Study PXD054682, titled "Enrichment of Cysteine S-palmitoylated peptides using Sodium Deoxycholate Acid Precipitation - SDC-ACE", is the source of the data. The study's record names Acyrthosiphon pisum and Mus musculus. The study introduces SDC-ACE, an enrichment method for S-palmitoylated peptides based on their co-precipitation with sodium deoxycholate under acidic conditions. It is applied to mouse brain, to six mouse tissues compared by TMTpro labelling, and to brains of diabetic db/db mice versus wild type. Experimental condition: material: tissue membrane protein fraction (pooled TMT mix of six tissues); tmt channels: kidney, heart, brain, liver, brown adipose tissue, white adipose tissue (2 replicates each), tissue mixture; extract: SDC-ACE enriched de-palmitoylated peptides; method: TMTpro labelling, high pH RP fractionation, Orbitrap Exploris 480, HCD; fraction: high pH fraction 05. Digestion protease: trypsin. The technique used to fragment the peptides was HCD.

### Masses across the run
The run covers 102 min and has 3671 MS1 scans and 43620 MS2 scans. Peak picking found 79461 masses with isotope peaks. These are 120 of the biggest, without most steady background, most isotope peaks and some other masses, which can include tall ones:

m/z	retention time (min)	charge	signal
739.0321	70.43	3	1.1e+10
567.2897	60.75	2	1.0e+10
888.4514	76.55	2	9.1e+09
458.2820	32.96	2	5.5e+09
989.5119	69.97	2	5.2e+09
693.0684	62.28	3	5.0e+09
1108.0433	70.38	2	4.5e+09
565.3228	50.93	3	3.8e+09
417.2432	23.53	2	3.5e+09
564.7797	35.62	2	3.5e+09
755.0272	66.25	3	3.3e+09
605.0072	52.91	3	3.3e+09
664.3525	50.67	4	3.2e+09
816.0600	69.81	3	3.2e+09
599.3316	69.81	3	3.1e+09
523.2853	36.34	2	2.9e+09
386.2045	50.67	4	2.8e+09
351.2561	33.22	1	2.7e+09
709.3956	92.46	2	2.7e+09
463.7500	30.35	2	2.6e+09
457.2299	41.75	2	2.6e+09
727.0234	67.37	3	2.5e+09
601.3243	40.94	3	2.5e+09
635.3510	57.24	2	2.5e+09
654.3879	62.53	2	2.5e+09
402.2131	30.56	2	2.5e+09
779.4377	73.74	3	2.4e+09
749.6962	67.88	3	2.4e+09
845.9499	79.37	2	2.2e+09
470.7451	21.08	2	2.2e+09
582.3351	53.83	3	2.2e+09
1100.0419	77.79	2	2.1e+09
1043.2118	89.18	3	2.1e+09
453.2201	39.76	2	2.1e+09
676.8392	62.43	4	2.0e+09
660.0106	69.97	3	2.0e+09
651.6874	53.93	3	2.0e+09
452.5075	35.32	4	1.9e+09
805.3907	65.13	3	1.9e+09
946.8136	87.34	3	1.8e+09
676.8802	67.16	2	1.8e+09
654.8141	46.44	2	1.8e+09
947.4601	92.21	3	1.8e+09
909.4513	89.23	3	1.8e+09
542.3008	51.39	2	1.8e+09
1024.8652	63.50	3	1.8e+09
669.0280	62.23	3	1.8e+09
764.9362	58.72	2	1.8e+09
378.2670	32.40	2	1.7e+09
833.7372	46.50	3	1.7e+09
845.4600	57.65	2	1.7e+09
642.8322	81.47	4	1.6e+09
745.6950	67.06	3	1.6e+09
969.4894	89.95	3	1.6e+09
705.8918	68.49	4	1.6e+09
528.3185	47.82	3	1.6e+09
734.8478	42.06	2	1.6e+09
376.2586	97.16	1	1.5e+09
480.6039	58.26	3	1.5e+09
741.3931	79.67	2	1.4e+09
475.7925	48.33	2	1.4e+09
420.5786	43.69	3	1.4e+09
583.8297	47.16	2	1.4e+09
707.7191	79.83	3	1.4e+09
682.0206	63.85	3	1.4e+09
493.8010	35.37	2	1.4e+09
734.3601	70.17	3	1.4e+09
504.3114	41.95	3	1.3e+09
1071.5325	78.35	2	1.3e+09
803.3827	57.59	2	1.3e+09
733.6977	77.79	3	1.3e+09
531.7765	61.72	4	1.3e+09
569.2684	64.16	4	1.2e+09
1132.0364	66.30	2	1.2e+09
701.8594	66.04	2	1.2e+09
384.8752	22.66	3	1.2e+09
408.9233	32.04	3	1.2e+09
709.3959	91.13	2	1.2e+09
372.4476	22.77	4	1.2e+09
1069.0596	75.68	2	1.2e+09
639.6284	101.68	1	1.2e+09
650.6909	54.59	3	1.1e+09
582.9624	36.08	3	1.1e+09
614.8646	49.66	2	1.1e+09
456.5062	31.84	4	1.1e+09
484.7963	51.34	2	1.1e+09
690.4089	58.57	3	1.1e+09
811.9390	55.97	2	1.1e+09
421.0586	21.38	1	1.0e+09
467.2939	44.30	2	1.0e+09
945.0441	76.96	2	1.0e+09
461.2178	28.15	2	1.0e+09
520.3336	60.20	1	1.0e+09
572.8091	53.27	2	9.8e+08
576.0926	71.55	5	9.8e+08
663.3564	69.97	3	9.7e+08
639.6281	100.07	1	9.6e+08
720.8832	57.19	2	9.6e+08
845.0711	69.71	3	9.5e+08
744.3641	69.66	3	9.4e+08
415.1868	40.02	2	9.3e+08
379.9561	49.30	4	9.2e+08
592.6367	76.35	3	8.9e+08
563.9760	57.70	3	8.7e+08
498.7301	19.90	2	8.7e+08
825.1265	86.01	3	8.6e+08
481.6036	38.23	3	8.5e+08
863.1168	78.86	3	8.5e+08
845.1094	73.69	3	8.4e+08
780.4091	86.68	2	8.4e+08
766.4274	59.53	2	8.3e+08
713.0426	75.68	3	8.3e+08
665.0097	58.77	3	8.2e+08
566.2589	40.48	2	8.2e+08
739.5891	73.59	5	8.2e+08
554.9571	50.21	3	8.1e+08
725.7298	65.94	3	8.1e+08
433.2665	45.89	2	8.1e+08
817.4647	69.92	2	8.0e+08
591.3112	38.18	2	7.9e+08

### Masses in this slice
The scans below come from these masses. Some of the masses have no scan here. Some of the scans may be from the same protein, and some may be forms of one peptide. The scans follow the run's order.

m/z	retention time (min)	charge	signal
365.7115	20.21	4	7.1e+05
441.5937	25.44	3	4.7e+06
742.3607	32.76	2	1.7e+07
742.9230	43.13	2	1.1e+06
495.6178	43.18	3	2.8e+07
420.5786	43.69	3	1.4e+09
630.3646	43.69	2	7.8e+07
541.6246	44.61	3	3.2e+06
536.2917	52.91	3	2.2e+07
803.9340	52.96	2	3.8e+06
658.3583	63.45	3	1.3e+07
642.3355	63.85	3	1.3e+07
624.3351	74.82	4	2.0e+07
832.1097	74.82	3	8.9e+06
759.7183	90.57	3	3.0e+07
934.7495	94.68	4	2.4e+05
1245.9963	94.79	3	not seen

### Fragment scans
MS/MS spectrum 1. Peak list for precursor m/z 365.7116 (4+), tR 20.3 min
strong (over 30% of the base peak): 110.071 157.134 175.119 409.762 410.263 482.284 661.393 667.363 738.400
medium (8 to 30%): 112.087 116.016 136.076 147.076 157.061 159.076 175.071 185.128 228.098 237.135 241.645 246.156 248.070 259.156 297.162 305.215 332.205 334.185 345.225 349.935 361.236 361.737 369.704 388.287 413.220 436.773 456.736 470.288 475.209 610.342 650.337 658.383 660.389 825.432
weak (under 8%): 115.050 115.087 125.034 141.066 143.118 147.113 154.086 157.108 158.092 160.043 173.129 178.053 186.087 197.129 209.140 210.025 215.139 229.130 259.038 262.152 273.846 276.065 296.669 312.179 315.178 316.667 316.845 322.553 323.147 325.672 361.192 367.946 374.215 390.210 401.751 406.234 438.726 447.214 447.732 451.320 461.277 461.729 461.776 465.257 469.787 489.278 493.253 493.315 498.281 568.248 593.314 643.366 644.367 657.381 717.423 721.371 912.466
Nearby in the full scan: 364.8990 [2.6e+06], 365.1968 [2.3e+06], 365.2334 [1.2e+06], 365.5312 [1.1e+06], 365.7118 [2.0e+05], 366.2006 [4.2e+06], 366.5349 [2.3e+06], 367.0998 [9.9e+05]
Hits:
1. RTGC[Carbamidomethyl]IGAK[TMTpro]HR (confidence 0.45)
2. none of these (confidence 0.55)
Source protein: Large ribosomal subunit protein uL5 (Rpl11, Q9CXW4), if the peptide is right
Explained peaks:
* 175.12 = y1
* 110.07 = imm(H)
* 436.77 = y5++
* 475.21 = b4
* 305.22 = tag ion
* 112.09 = imm(R-NH3)
* 158.09 = b3++
* 447.21 = a4
* 315.18 = b3
* 312.18 = y2
* 643.37 = b9++
* 157.11 = y1-H2O
* 493.32 = y6++

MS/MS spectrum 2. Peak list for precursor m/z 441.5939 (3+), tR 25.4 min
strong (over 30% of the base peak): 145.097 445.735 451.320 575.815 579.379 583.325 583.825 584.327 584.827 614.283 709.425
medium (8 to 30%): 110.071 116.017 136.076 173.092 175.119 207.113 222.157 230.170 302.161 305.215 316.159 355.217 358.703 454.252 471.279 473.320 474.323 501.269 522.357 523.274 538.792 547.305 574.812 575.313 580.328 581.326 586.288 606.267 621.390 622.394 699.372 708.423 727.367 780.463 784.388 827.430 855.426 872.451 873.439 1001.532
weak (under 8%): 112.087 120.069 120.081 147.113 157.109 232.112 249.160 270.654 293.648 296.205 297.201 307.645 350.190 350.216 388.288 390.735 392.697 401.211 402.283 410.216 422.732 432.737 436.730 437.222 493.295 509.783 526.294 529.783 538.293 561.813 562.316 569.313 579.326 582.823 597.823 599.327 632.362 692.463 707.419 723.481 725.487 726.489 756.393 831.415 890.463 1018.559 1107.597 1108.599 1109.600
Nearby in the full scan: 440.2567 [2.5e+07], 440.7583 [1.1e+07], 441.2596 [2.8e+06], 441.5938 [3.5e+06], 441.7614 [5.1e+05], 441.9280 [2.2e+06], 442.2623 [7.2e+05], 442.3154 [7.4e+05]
Hits:
1. RRTGC[Carbamidomethyl]IGAK[TMTpro] (confidence 0.99)
Source protein: Large ribosomal subunit protein uL5 (Rpl11, Q9CXW4)
Explained peaks:
* 614.28 = b5-NH3
* 579.38 = y3
* 451.32 = y1
* 784.39 = b7-NH3
* 855.43 = b8-NH3
* 522.36 = y2
* 727.37 = b6-NH3
* 454.25 = b4-NH3
* 471.28 = b4
* 872.45 = b8
* 316.16 = b5++
* 305.22 = tag ion
* 307.65 = b5-NH3++
* 401.21 = b7++
* 436.73 = b8++
* 157.11 = b2++
* 692.46 = y4
* 392.70 = b7-NH3++
* 112.09 = imm(R-NH3)

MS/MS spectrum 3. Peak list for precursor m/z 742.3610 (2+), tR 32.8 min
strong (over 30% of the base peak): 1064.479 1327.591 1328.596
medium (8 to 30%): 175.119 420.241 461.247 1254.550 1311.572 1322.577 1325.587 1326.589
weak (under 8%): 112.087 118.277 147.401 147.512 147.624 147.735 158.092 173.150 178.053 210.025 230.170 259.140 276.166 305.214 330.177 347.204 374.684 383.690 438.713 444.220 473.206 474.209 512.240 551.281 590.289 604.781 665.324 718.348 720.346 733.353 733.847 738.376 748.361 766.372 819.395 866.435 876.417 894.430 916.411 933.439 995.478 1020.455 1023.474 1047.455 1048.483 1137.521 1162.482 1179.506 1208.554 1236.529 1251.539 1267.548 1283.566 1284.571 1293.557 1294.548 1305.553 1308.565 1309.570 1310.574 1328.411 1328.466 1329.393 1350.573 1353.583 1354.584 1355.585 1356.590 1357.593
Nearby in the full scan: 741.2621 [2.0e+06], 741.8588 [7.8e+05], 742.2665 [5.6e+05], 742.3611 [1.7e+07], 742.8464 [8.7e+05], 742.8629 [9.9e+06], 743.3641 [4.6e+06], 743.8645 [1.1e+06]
Hits:
1. [TMTpro]-DMNTQENATR (confidence 0.99)
Source protein: ATP-binding cassette sub-family B member 6 (Abcb6, Q9DC29)
Explained peaks:
* 1064.48 = y9
* 461.25 = y4
* 175.12 = y1
* 420.24 = b1
* 665.32 = b3
* 733.85 = p-NH3++
* 1023.47 = b6
* 894.43 = b5
* 933.44 = y8
* 766.37 = b4
* 819.40 = y7
* 733.35 = p-H2O++
* 1137.52 = b7
* 444.22 = y4-NH3
* 551.28 = b2
* 718.35 = y6
* 259.14 = y2-NH3
* 1208.55 = b8
* 916.41 = y8-NH3
* 158.09 = y1-NH3
* 590.29 = y5
* 347.20 = y3
* 276.17 = y2
* 1047.46 = y9-NH3
* 305.21 = tag ion
* 330.18 = y3-NH3
* 748.36 = b4-H2O
* 112.09 = imm(R-NH3)
* 866.44 = a5
* 995.48 = a6
* 876.42 = b5-H2O
* 738.38 = a4

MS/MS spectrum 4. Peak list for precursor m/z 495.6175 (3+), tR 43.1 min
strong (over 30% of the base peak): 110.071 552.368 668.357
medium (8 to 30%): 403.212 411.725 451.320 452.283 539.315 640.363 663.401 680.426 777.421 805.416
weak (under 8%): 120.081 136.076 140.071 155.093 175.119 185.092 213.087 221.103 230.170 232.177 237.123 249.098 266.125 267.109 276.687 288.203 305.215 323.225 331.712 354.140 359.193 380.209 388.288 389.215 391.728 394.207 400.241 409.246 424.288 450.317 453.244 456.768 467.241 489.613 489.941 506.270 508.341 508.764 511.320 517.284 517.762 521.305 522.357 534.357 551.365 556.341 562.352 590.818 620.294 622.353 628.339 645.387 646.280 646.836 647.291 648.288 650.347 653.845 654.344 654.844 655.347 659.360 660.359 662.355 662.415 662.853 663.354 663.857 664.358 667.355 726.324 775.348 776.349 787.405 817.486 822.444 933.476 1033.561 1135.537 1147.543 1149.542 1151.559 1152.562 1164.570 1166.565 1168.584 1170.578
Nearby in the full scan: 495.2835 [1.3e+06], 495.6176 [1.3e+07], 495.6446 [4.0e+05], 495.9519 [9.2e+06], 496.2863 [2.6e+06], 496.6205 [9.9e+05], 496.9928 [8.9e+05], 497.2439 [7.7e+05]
Hits:
1. [TMTpro]-FSEHQTK[TMTpro] (confidence 0.99)
Source protein: Collagen alpha-3(VI) chain (Col6a3, E9PWQ3)
Explained peaks:
* 110.07 = imm(H)
* 668.36 = b3
* 552.37 = y2
* 451.32 = y1
* 640.36 = a3
* 680.43 = y3
* 539.32 = b2
* 805.42 = b4
* 403.21 = b4++
* 452.28 = b1
* 777.42 = a4
* 663.40 = y3-NH3
* 467.24 = b5++
* 650.35 = b3-H2O
* 305.22 = tag ion
* 331.71 = y3-H2O++
* 266.13 = internal HQ
* 662.42 = y3-H2O
* 489.94 = p-NH3+++
* 521.31 = b2-H2O
* 409.25 = y4++
* 120.08 = imm(F)
* 817.49 = y4
* 394.21 = b4-H2O++
* 249.10 = internal EH-H2O
* 424.29 = a1
* 534.36 = y2-H2O
* 489.61 = p-H2O+++
* 933.48 = b5
* 267.11 = internal EH
* 511.32 = a2
* 1033.56 = y6
* 400.24 = y4-H2O++
* 787.41 = b4-H2O
* 517.28 = y6++
* 508.76 = b6-H2O++
* 517.76 = b6++
* 276.69 = y2++
* 354.14 = internal SEH

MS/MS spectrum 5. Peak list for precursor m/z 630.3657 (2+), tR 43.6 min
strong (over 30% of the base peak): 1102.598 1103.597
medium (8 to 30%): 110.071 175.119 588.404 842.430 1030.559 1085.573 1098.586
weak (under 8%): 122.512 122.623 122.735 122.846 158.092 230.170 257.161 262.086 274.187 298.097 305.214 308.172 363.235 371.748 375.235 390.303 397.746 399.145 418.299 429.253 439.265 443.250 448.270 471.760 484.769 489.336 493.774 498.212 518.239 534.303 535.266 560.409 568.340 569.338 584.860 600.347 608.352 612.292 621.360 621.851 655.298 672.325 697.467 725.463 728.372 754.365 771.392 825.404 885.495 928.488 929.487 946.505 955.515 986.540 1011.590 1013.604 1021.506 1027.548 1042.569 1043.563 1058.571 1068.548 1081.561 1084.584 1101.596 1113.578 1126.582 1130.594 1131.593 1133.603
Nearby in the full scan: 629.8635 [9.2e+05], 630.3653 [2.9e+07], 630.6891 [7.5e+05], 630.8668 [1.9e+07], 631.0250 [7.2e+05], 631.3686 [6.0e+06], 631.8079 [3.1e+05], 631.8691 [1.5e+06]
Hits:
1. [TMTpro]-IAVHC[Carbamidomethyl]TVR (confidence 0.99)
Source protein: Large ribosomal subunit protein uL5 (Rpl11, Q9CXW4)
Explained peaks:
* 842.43 = y7
* 588.40 = b3
* 175.12 = y1
* 110.07 = imm(H)
* 418.30 = b1
* 489.34 = b2
* 655.30 = y5-NH3
* 672.33 = y5
* 725.46 = b4
* 621.85 = p-NH3++
* 363.24 = b4++
* 390.30 = a1
* 771.39 = y6
* 443.25 = b5++
* 305.21 = tag ion
* 484.77 = b6-H2O++
* 535.27 = y4
* 825.40 = y7-NH3
* 493.77 = b6++
* 518.24 = y4-NH3
* 375.24 = y3
* 986.54 = b6
* 274.19 = y2
* 697.47 = a4
* 621.36 = p-H2O++
* 885.50 = b5
* 498.21 = internal VHC[Carbamidomethyl]T
* 754.37 = y6-NH3
* 158.09 = y1-NH3
* 560.41 = a3
* 534.30 = b7-H2O++
* 308.17 = internal AVH
* 399.15 = internal HC[Carbamidomethyl]T
* 257.16 = y2-NH3

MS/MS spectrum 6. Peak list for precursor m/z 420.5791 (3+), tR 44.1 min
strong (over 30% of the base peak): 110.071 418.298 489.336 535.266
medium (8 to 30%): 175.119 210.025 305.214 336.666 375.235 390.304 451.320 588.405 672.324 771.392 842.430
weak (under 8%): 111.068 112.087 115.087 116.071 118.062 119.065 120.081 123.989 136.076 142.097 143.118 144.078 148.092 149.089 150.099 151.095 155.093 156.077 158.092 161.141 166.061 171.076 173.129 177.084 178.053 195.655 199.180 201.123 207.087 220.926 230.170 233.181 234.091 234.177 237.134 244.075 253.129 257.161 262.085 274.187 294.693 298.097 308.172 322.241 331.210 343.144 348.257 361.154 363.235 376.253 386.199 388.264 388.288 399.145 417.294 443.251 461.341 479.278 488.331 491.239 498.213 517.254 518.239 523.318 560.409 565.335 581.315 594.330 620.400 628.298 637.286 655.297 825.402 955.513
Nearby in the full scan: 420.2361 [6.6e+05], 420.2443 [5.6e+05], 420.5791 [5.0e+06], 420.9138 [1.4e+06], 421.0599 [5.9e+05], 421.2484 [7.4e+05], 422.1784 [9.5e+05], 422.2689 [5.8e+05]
The same neutral mass as scan 5, in a different charge state and at about the same time. Recurring here: that scan's b5++, y1, y2, y3, y4, y5, y6 and y7.
Hits:
1. [TMTpro]-IAVHC[Carbamidomethyl]TVR (confidence 0.99)
Source protein: Large ribosomal subunit protein uL5 (Rpl11, Q9CXW4)
Explained peaks:
* 110.07 = imm(H)
* 489.34 = b2
* 535.27 = y4
* 418.30 = b1
* 672.32 = y5
* 588.41 = b3
* 842.43 = y7
* 175.12 = y1
* 336.67 = y5++
* 305.21 = tag ion
* 375.24 = y3
* 771.39 = y6
* 390.30 = a1
* 560.41 = a3
* 298.10 = internal HC[Carbamidomethyl]
* 518.24 = y4-NH3
* 158.09 = y1-NH3
* 262.09 = internal C[Carbamidomethyl]T
* 655.30 = y5-NH3
* 363.24 = b4++
* 257.16 = y2-NH3
* 274.19 = y2
* 461.34 = a2
* 244.08 = internal C[Carbamidomethyl]T-H2O
* 201.12 = internal TV
* 343.14 = internal C[Carbamidomethyl]TV-H2O
* 112.09 = imm(R-NH3)
* 173.13 = internal TV-CO
* 517.25 = y4-H2O
* 308.17 = internal AVH
* 234.09 = internal C[Carbamidomethyl]T-CO
* 825.40 = y7-NH3
* 237.13 = internal VH
* 386.20 = y6++
* 361.15 = internal C[Carbamidomethyl]TV
* 498.21 = internal VHC[Carbamidomethyl]T
* 443.25 = b5++
* 399.15 = internal HC[Carbamidomethyl]T

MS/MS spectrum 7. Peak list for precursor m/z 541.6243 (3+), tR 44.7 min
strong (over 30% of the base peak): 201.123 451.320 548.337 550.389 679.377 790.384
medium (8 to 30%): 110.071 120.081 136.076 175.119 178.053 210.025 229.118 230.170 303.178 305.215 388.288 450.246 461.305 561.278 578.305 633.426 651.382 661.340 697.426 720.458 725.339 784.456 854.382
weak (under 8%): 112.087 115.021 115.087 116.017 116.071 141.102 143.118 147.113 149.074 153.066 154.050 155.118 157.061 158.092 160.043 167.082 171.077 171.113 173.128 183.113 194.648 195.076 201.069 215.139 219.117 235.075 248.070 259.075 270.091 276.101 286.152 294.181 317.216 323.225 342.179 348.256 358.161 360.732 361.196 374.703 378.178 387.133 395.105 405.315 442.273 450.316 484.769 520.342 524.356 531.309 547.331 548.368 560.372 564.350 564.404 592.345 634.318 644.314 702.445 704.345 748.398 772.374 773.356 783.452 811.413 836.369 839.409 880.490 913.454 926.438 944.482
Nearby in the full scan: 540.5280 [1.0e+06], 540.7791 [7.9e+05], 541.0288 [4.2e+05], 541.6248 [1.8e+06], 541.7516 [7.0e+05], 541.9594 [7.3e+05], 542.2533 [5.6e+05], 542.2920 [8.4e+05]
Hits:
1. DK[TMTpro]MC[Carbamidomethyl]SM[Oxidation]VK[TMTpro] (confidence 0.99)
Source protein: Small ribosomal subunit protein eS1 (Rps3a, P97351)
Explained peaks:
* 451.32 = y1
* 548.34 = b2
* 550.39 = y2
* 679.38 = b3
* 305.22 = tag ion
* 720.46 = y4-CH4SO
* 784.46 = y4
* 633.43 = y3-CH4SO
* 651.38 = a3
* 697.43 = y3
* 811.41 = a4
* 839.41 = b4
* 520.34 = a2
* 880.49 = y5-CH4SO
* 395.11 = internal C[Carbamidomethyl]SM[Oxidation]
* 926.44 = b5
* 531.31 = b2-NH3
* 944.48 = y5

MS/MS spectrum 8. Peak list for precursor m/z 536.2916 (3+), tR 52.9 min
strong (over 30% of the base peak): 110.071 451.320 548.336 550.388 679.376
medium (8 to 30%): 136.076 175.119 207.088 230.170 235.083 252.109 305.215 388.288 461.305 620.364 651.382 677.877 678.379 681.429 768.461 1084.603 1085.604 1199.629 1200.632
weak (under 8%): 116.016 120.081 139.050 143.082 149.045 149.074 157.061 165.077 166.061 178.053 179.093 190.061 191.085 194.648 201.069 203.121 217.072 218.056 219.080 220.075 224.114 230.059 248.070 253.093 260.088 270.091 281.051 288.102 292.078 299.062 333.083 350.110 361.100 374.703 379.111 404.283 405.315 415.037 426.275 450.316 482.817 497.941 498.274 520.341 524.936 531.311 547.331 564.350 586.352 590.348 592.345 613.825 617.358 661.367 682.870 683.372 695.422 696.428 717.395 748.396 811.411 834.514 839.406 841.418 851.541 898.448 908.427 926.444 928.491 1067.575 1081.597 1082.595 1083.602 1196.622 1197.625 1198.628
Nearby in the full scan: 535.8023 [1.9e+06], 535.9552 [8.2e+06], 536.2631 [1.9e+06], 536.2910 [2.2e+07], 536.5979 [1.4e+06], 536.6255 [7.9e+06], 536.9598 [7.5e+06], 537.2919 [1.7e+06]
Compared with scan 7, the neutral mass is about 16.00 Da lighter. Shared peaks include that scan's b2, b3, b4, b5, y1 and y2. Shifted by that mass: scan 7's y3 to 681.43, y4 to 768.46, y5 to 928.49.
Hits:
1. DK[TMTpro]MC[Carbamidomethyl]SMVK[TMTpro] (confidence 0.99)
Source protein: Small ribosomal subunit protein eS1 (Rps3a, P97351)
Explained peaks:
* 548.34 = b2
* 451.32 = y1
* 550.39 = y2
* 679.38 = b3
* 768.46 = y4
* 305.22 = tag ion
* 681.43 = y3
* 651.38 = a3
* 520.34 = a2
* 379.11 = internal MC[Carbamidomethyl]S
* 361.10 = internal MC[Carbamidomethyl]S-H2O
* 908.43 = b5-H2O
* 531.31 = b2-NH3
* 839.41 = b4
* 926.44 = b5
* 661.37 = b3-H2O
* 811.41 = a4
* 928.49 = y5
* 898.45 = a5

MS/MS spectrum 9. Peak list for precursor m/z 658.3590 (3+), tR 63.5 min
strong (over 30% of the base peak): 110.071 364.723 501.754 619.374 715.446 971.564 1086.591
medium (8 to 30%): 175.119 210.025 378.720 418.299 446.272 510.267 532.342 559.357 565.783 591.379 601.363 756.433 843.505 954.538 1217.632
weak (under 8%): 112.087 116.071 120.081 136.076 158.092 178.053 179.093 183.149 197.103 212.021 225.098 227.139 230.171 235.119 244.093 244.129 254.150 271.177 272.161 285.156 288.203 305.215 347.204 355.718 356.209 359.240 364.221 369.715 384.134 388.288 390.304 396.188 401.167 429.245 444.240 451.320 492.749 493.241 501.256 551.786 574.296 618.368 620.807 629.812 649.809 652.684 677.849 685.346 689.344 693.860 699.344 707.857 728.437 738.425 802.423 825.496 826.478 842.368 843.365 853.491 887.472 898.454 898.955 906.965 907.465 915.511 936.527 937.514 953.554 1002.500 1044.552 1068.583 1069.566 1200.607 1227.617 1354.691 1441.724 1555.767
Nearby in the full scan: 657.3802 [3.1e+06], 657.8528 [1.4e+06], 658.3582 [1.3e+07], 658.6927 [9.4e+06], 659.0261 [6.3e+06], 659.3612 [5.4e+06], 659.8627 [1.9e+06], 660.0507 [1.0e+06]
Hits:
1. [TMTpro]-LNSHMDQQGVISAIR (confidence 0.99)
Source protein: Collagen alpha-3(VI) chain (Col6a3, E9PWQ3)
Explained peaks:
* 110.07 = imm(H)
* 619.37 = b3
* 715.45 = y7
* 1086.59 = y10
* 501.75 = b6++
* 971.56 = y9
* 1217.63 = y11
* 843.51 = y8
* 378.72 = b4++
* 175.12 = y1
* 532.34 = b2
* 954.54 = y9-NH3
* 559.36 = y5
* 446.27 = y4
* 565.78 = b7++
* 601.36 = b3-H2O
* 418.30 = b1
* 591.38 = a3
* 756.43 = b4
* 826.48 = y8-NH3
* 369.72 = b4-H2O++
* 629.81 = b8++
* 1069.57 = y10-NH3
* 444.24 = b5++
* 305.22 = tag ion
* 707.86 = b10++
* 728.44 = a4
* 1354.69 = y12
* 1002.50 = b6
* 197.10 = internal SH-CO
* 652.68 = p-NH3+++
* 1200.61 = y11-NH3
* 158.09 = y1-NH3
* 271.18 = y2-NH3
* 359.24 = y3
* 649.81 = b9-NH3++
* 1555.77 = y14
* 288.20 = y2
* 677.85 = y12++
* 225.10 = internal SH
* 1441.72 = y13
* 384.13 = internal HMD
* 825.50 = y8-H2O
* 953.55 = y9-H2O
* 390.30 = a1
* 887.47 = b5
* 429.25 = y4-NH3
* 244.09 = internal DQ
* 493.24 = b6-NH3++
* 254.15 = internal ISA-H2O
* 738.43 = b4-H2O
* 272.16 = internal ISA
* 285.16 = internal QGV
* 620.81 = b8-H2O++
* 1068.58 = y10-H2O
* 492.75 = b6-H2O++
* 699.34 = b10-NH3++
* 112.09 = imm(R-NH3)

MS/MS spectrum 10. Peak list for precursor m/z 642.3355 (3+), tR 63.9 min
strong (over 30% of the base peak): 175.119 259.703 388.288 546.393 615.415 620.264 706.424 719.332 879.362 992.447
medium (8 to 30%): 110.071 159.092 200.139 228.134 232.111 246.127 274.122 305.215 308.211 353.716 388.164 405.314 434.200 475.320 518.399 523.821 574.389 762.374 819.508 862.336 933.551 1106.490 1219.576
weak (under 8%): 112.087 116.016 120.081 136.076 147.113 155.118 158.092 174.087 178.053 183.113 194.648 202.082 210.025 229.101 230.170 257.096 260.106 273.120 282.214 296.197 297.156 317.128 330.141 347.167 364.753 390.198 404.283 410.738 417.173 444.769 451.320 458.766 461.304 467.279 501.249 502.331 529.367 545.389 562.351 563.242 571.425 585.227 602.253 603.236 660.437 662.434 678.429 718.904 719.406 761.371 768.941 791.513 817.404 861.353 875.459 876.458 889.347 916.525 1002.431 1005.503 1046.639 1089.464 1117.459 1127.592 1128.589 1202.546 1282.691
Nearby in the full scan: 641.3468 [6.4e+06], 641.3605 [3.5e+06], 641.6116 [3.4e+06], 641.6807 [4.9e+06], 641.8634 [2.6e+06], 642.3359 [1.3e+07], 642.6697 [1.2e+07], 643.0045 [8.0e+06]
Hits:
1. [TMTpro]-KLC[Carbamidomethyl]LNIC[Carbamidomethyl]VGESGDR (confidence 0.70)
2. K[TMTpro]LC[Carbamidomethyl]LNIC[Carbamidomethyl]VGESGDR (confidence 0.30)
The peaks do not settle the modification site.
Source protein: Large ribosomal subunit protein uL5 (Rpl11, Q9CXW4)
Explained peaks (top candidate):
* 879.36 = y8
* 546.39 = b2
* 620.26 = y6
* 719.33 = y7
* 175.12 = y1
* 706.42 = b3
* 992.45 = y9
* 305.22 = tag ion
* 1106.49 = y10
* 434.20 = y4
* 353.72 = b3++
* 246.13 = internal LC[Carbamidomethyl]-CO
* 274.12 = internal LC[Carbamidomethyl]
* 933.55 = b5
* 388.16 = internal C[Carbamidomethyl]LN
* 518.40 = a2
* 228.13 = internal LN
* 232.11 = internal C[Carbamidomethyl]V-CO
* 200.14 = internal LN-CO
* 1219.58 = y11
* 819.51 = b4
* 405.31 = a1
* 523.82 = b6++
* 862.34 = y8-NH3
* 1089.46 = y10-NH3
* 563.24 = y5
* 678.43 = a3
* 603.24 = y6-NH3
* 417.17 = y4-NH3
* 791.51 = a4
* 158.09 = y1-NH3
* 467.28 = b5++
* 347.17 = y3
* 861.35 = y8-H2O
* 1202.55 = y11-NH3
* 260.11 = internal C[Carbamidomethyl]V
* 529.37 = b2-NH3
* 1046.64 = b6
* 501.25 = internal LC[Carbamidomethyl]LN
* 273.12 = y2-NH3
* 112.09 = imm(R-NH3)
* 317.13 = internal C[Carbamidomethyl]VG
* 458.77 = b5-NH3++
* 174.09 = y3++
* 602.25 = y6-H2O
* 916.53 = b5-NH3
* 330.14 = y3-NH3

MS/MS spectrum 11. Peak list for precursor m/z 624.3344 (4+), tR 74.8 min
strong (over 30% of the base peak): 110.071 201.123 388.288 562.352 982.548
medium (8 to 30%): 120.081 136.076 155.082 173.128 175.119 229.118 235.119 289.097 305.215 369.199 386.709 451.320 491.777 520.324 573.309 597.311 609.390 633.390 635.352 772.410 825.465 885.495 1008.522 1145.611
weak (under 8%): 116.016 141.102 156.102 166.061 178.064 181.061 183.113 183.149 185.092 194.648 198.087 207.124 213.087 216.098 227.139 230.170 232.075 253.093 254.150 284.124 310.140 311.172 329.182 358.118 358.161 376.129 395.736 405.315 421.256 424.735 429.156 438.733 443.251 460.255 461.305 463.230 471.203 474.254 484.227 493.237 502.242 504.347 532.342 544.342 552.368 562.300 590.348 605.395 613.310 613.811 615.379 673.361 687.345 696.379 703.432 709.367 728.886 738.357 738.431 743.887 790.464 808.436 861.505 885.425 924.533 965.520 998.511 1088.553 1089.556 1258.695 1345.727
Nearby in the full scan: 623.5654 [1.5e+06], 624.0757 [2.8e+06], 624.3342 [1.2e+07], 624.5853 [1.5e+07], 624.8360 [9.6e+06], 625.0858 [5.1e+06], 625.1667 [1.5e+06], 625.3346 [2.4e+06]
Hits:
1. DIEK[TMTpro]AC[Carbamidomethyl]QSIYPLHDVFVR (confidence 0.99)
Source protein: Small ribosomal subunit protein eS1 (Rps3a, P97351)
Explained peaks:
* 201.12 = a2
* 982.55 = y8
* 110.07 = imm(H)
* 562.35 = internal EK[TMTpro]
* 136.08 = imm(Y)
* 1145.61 = y9
* 305.22 = tag ion
* 229.12 = b2
* 772.41 = y6
* 635.35 = y5
* 520.32 = y4
* 491.78 = y8++
* 386.71 = y6++
* 175.12 = y1
* 120.08 = imm(F)
* 573.31 = y9++
* 885.50 = y7
* 633.39 = internal EK[TMTpro]A
* 289.10 = internal C[Carbamidomethyl]Q
* 504.35 = internal K[TMTpro]A
* 1345.73 = y11
* 790.46 = b4
* 544.34 = internal EK[TMTpro]-H2O
* 861.51 = b5
* 358.12 = internal C[Carbamidomethyl]QS-H2O
* 615.38 = internal EK[TMTpro]A-H2O
* 376.13 = internal C[Carbamidomethyl]QS
* 198.09 = internal QS-H2O
* 232.08 = internal AC[Carbamidomethyl]
* 358.16 = b3
* 1258.70 = y10
* 216.10 = internal QS
* 311.17 = internal QSI-H2O
* 728.89 = y12-NH3++
* 421.26 = y3
* 253.09 = internal HD
* 395.74 = b4++
* 329.18 = internal QSI
* 463.23 = internal PLHD
* 709.37 = internal PLHDVF
* 443.25 = y7++
* 965.52 = y8-NH3
* 562.30 = internal PLHDV
* 673.36 = y11++

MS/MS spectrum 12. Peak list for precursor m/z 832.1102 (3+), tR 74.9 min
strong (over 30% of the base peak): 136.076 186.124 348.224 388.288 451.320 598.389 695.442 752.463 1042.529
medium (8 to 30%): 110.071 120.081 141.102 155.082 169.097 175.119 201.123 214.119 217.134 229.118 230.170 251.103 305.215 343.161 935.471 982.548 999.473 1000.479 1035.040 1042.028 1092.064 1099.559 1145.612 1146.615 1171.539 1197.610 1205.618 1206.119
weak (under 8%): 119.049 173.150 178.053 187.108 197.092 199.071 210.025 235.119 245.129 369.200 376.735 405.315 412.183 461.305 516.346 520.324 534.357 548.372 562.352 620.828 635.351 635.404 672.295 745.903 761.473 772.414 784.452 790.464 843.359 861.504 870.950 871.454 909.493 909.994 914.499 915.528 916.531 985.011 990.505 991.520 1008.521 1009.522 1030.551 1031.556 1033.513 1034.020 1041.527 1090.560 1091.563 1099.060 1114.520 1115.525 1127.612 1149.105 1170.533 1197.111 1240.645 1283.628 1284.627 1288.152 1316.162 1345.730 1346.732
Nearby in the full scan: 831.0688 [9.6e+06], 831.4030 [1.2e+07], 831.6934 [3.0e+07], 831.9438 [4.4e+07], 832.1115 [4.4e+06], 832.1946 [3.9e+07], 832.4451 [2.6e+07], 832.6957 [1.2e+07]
The same neutral mass as scan 11, at another charge and at about the same time. The peaks in common include scan 11's b5, y1, y4, y5, y6, y8, y9 and y11.
Hits:
1. DIEK[TMTpro]AC[Carbamidomethyl]QSIYPLHDVFVR (confidence 0.85)
2. none of these (confidence 0.15)
Source protein: Small ribosomal subunit protein eS1 (Rps3a, P97351)
Explained peaks:
* 136.08 = imm(Y)
* 110.07 = imm(H)
* 305.22 = tag ion
* 120.08 = imm(F)
* 982.55 = y8
* 201.12 = a2
* 1146.62 = y9 iso1
* 175.12 = y1
* 229.12 = b2
* 1145.61 = y9
* 520.32 = y4
* 861.50 = b5
* 790.46 = b4
* 1346.73 = y11 iso1
* 772.41 = y6
* 635.35 = y5
* 1345.73 = y11

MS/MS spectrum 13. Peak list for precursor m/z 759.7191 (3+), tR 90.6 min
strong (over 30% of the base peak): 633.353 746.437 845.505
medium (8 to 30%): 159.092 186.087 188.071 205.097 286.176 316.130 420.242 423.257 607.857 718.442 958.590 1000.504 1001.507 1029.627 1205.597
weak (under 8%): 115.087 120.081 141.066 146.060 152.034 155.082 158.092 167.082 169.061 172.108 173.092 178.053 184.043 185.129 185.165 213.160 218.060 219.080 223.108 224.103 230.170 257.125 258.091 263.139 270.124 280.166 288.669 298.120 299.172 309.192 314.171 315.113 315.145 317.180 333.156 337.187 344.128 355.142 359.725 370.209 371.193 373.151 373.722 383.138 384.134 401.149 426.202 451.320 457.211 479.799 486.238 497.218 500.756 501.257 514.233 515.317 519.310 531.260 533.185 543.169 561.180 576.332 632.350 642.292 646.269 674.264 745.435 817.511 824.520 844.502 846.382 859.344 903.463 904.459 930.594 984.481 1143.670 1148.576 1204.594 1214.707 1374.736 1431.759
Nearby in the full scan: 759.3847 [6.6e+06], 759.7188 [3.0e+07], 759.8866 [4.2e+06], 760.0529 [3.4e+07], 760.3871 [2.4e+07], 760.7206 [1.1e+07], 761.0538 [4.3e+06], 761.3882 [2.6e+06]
Hits: unidentified

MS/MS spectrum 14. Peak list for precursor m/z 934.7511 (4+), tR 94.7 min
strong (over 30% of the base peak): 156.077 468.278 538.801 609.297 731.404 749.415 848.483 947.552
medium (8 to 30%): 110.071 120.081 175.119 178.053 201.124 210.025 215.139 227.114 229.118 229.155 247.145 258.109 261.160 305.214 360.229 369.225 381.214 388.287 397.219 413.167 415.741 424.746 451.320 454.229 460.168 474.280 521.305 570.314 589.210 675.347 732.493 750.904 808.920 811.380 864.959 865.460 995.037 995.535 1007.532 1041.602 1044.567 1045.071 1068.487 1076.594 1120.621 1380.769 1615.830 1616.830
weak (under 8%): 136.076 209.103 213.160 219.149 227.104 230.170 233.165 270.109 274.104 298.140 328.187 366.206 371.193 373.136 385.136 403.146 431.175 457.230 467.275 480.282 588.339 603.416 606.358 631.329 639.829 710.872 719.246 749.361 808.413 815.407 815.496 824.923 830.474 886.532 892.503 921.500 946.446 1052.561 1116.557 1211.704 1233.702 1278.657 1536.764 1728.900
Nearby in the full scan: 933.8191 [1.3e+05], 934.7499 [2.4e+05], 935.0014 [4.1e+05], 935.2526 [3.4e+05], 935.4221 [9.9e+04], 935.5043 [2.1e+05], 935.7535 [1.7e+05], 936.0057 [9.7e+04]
Hits:
1. [TMTpro]-YPPSVVESDAADIVFLIDSSDAVK[TMTpro]PDGIAH (confidence 0.99)
Source protein: Collagen alpha-3(VI) chain (Col6a3, E9PWQ3)
Explained peaks:
* 468.28 = b1
* 848.48 = b5
* 156.08 = y1
* 947.55 = b6
* 749.42 = b4
* 731.40 = b4-H2O
* 609.30 = y6
* 227.11 = y2
* 229.12 = internal VE
* 120.08 = imm(F)
* 1076.59 = b7
* 110.07 = imm(H)
* 865.46 = y14++ iso1
* 995.54 = y16++ iso1
* 305.21 = tag ion
* 397.22 = y4
* 1041.60 = y7
* 1045.07 = y17++ iso1
* 1616.83 = y13 iso1
* 864.96 = y14++
* 381.21 = internal PPSV
* 995.04 = y16++
* 247.15 = internal VF
* 261.16 = internal FL
* 521.31 = y7++
* 360.23 = internal IVF
* 1615.83 = y13
* 750.90 = y12++
* 454.23 = internal PDGIA
* 1044.57 = y17++
* 201.12 = internal VE-CO
* 258.11 = internal DAA
* 1211.70 = y9
* 136.08 = imm(Y)
* 1278.66 = b9
* 921.50 = y15++
* 603.42 = internal AVK[TMTpro]
* 371.19 = internal AADI
* 606.36 = y9++
* 403.15 = internal ESDA
* 373.14 = internal DAAD
* 808.41 = y13++
* 213.16 = internal IV
* 431.18 = internal VESD
* 480.28 = internal PPSVV
* 830.47 = b5-H2O
* 219.15 = internal VF-CO
* 328.19 = internal VVE
* 1728.90 = y14
* 233.17 = internal FL-CO
* 274.10 = internal SDA
* 270.11 = internal PDG
* 209.10 = y2-H2O

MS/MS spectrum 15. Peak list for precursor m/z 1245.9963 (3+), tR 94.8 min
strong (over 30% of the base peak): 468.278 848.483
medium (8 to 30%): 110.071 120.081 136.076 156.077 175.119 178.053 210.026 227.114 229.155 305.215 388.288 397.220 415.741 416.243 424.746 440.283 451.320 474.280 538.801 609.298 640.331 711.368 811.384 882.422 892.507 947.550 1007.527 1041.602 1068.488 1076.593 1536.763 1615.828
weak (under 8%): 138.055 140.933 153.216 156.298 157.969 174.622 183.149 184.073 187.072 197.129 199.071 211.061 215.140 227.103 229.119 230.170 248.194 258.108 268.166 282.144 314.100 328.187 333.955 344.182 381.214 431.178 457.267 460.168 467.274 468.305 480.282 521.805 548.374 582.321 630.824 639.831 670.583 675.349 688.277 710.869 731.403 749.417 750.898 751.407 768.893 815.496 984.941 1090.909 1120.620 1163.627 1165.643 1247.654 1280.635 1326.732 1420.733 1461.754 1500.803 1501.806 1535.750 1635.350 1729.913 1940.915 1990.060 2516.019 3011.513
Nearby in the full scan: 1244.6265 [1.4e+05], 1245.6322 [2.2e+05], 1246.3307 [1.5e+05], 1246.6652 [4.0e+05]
Same neutral mass as scan 14, in a different charge state and at about the same time. Shared peaks include scan 14's b7, y1, y2, y4, y6, y7, y12++ and y13.
Hits:
1. [TMTpro]-YPPSVVESDAADIVFLIDSSDAVK[TMTpro]PDGIAH (confidence 0.99)
Source protein: Collagen alpha-3(VI) chain (Col6a3, E9PWQ3)
Explained peaks:
* 468.28 = b1
* 848.48 = b5
* 156.08 = y1
* 609.30 = y6
* 947.55 = b6
* 110.07 = imm(H)
* 440.28 = a1
* 305.22 = tag ion
* 1041.60 = y7
* 1615.83 = y13
* 227.11 = y2
* 1536.76 = b12 iso1
* 1076.59 = b7
* 136.08 = imm(Y)
* 397.22 = y4
* 120.08 = imm(F)
* 749.42 = b4
* 381.21 = internal PPSV
* 328.19 = internal VVE
* 431.18 = internal VESD
* 751.41 = y12++ iso1
* 1990.06 = b16-H2O
* 1535.75 = b12
* 1501.81 = y12 iso1
* 1729.91 = b14-H2O
* 229.12 = internal VE
* 480.28 = internal PPSVV
* 258.11 = internal DAA
* 1163.63 = b8
* 1326.73 = y10
* 1500.80 = y12
* 731.40 = b4-H2O
* 1420.73 = b11
* 187.07 = internal DA
* 750.90 = y12++
* 282.14 = internal PPS

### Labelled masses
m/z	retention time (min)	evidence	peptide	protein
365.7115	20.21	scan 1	RTGC[Carbamidomethyl]IGAK[TMTpro]HR (only a guess)	Rpl11, if the peptide is right
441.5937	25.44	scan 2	RRTGC[Carbamidomethyl]IGAK[TMTpro]	Rpl11
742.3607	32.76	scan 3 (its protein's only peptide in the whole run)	[TMTpro]-DMNTQENATR	Abcb6 (rests on one peptide)
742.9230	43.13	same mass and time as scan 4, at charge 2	[TMTpro]-FSEHQTK[TMTpro]	Col6a3
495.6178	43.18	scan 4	[TMTpro]-FSEHQTK[TMTpro]	Col6a3
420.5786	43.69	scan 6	[TMTpro]-IAVHC[Carbamidomethyl]TVR	Rpl11
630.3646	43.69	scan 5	[TMTpro]-IAVHC[Carbamidomethyl]TVR	Rpl11
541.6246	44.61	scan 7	DK[TMTpro]MC[Carbamidomethyl]SM[Oxidation]VK[TMTpro]	Rps3a
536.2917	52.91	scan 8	DK[TMTpro]MC[Carbamidomethyl]SMVK[TMTpro]	Rps3a
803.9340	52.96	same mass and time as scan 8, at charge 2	DK[TMTpro]MC[Carbamidomethyl]SMVK[TMTpro]	Rps3a
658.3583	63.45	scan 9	[TMTpro]-LNSHMDQQGVISAIR	Col6a3
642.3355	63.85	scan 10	[TMTpro]-KLC[Carbamidomethyl]LNIC[Carbamidomethyl]VGESGDR (site uncertain)	Rpl11
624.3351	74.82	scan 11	DIEK[TMTpro]AC[Carbamidomethyl]QSIYPLHDVFVR	Rps3a
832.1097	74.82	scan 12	DIEK[TMTpro]AC[Carbamidomethyl]QSIYPLHDVFVR	Rps3a
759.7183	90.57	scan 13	unknown	-
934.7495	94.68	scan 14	[TMTpro]-YPPSVVESDAADIVFLIDSSDAVK[TMTpro]PDGIAH	Col6a3
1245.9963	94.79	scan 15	[TMTpro]-YPPSVVESDAADIVFLIDSSDAVK[TMTpro]PDGIAH	Col6a3

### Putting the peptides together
- Scans 2, 5, 6 and 10: 3 peptides of Large ribosomal subunit protein uL5 (Rpl11, Q9CXW4). These scans cover residues 19-32, 68-75 and 146-154 of its 178 residues. Scan 1 may belong here too.
- Scans 4, 9, 14 and 15: 3 peptides of Collagen alpha-3(VI) chain (Col6a3, E9PWQ3). These scans cover residues 889-895, 1079-1093 and 1422-1451 of its 3284 residues.
- Scans 7, 8, 11 and 12: 2 peptides of Small ribosomal subunit protein eS1 (Rps3a, P97351). These scans cover residues 108-115 and 196-213 of its 264 residues.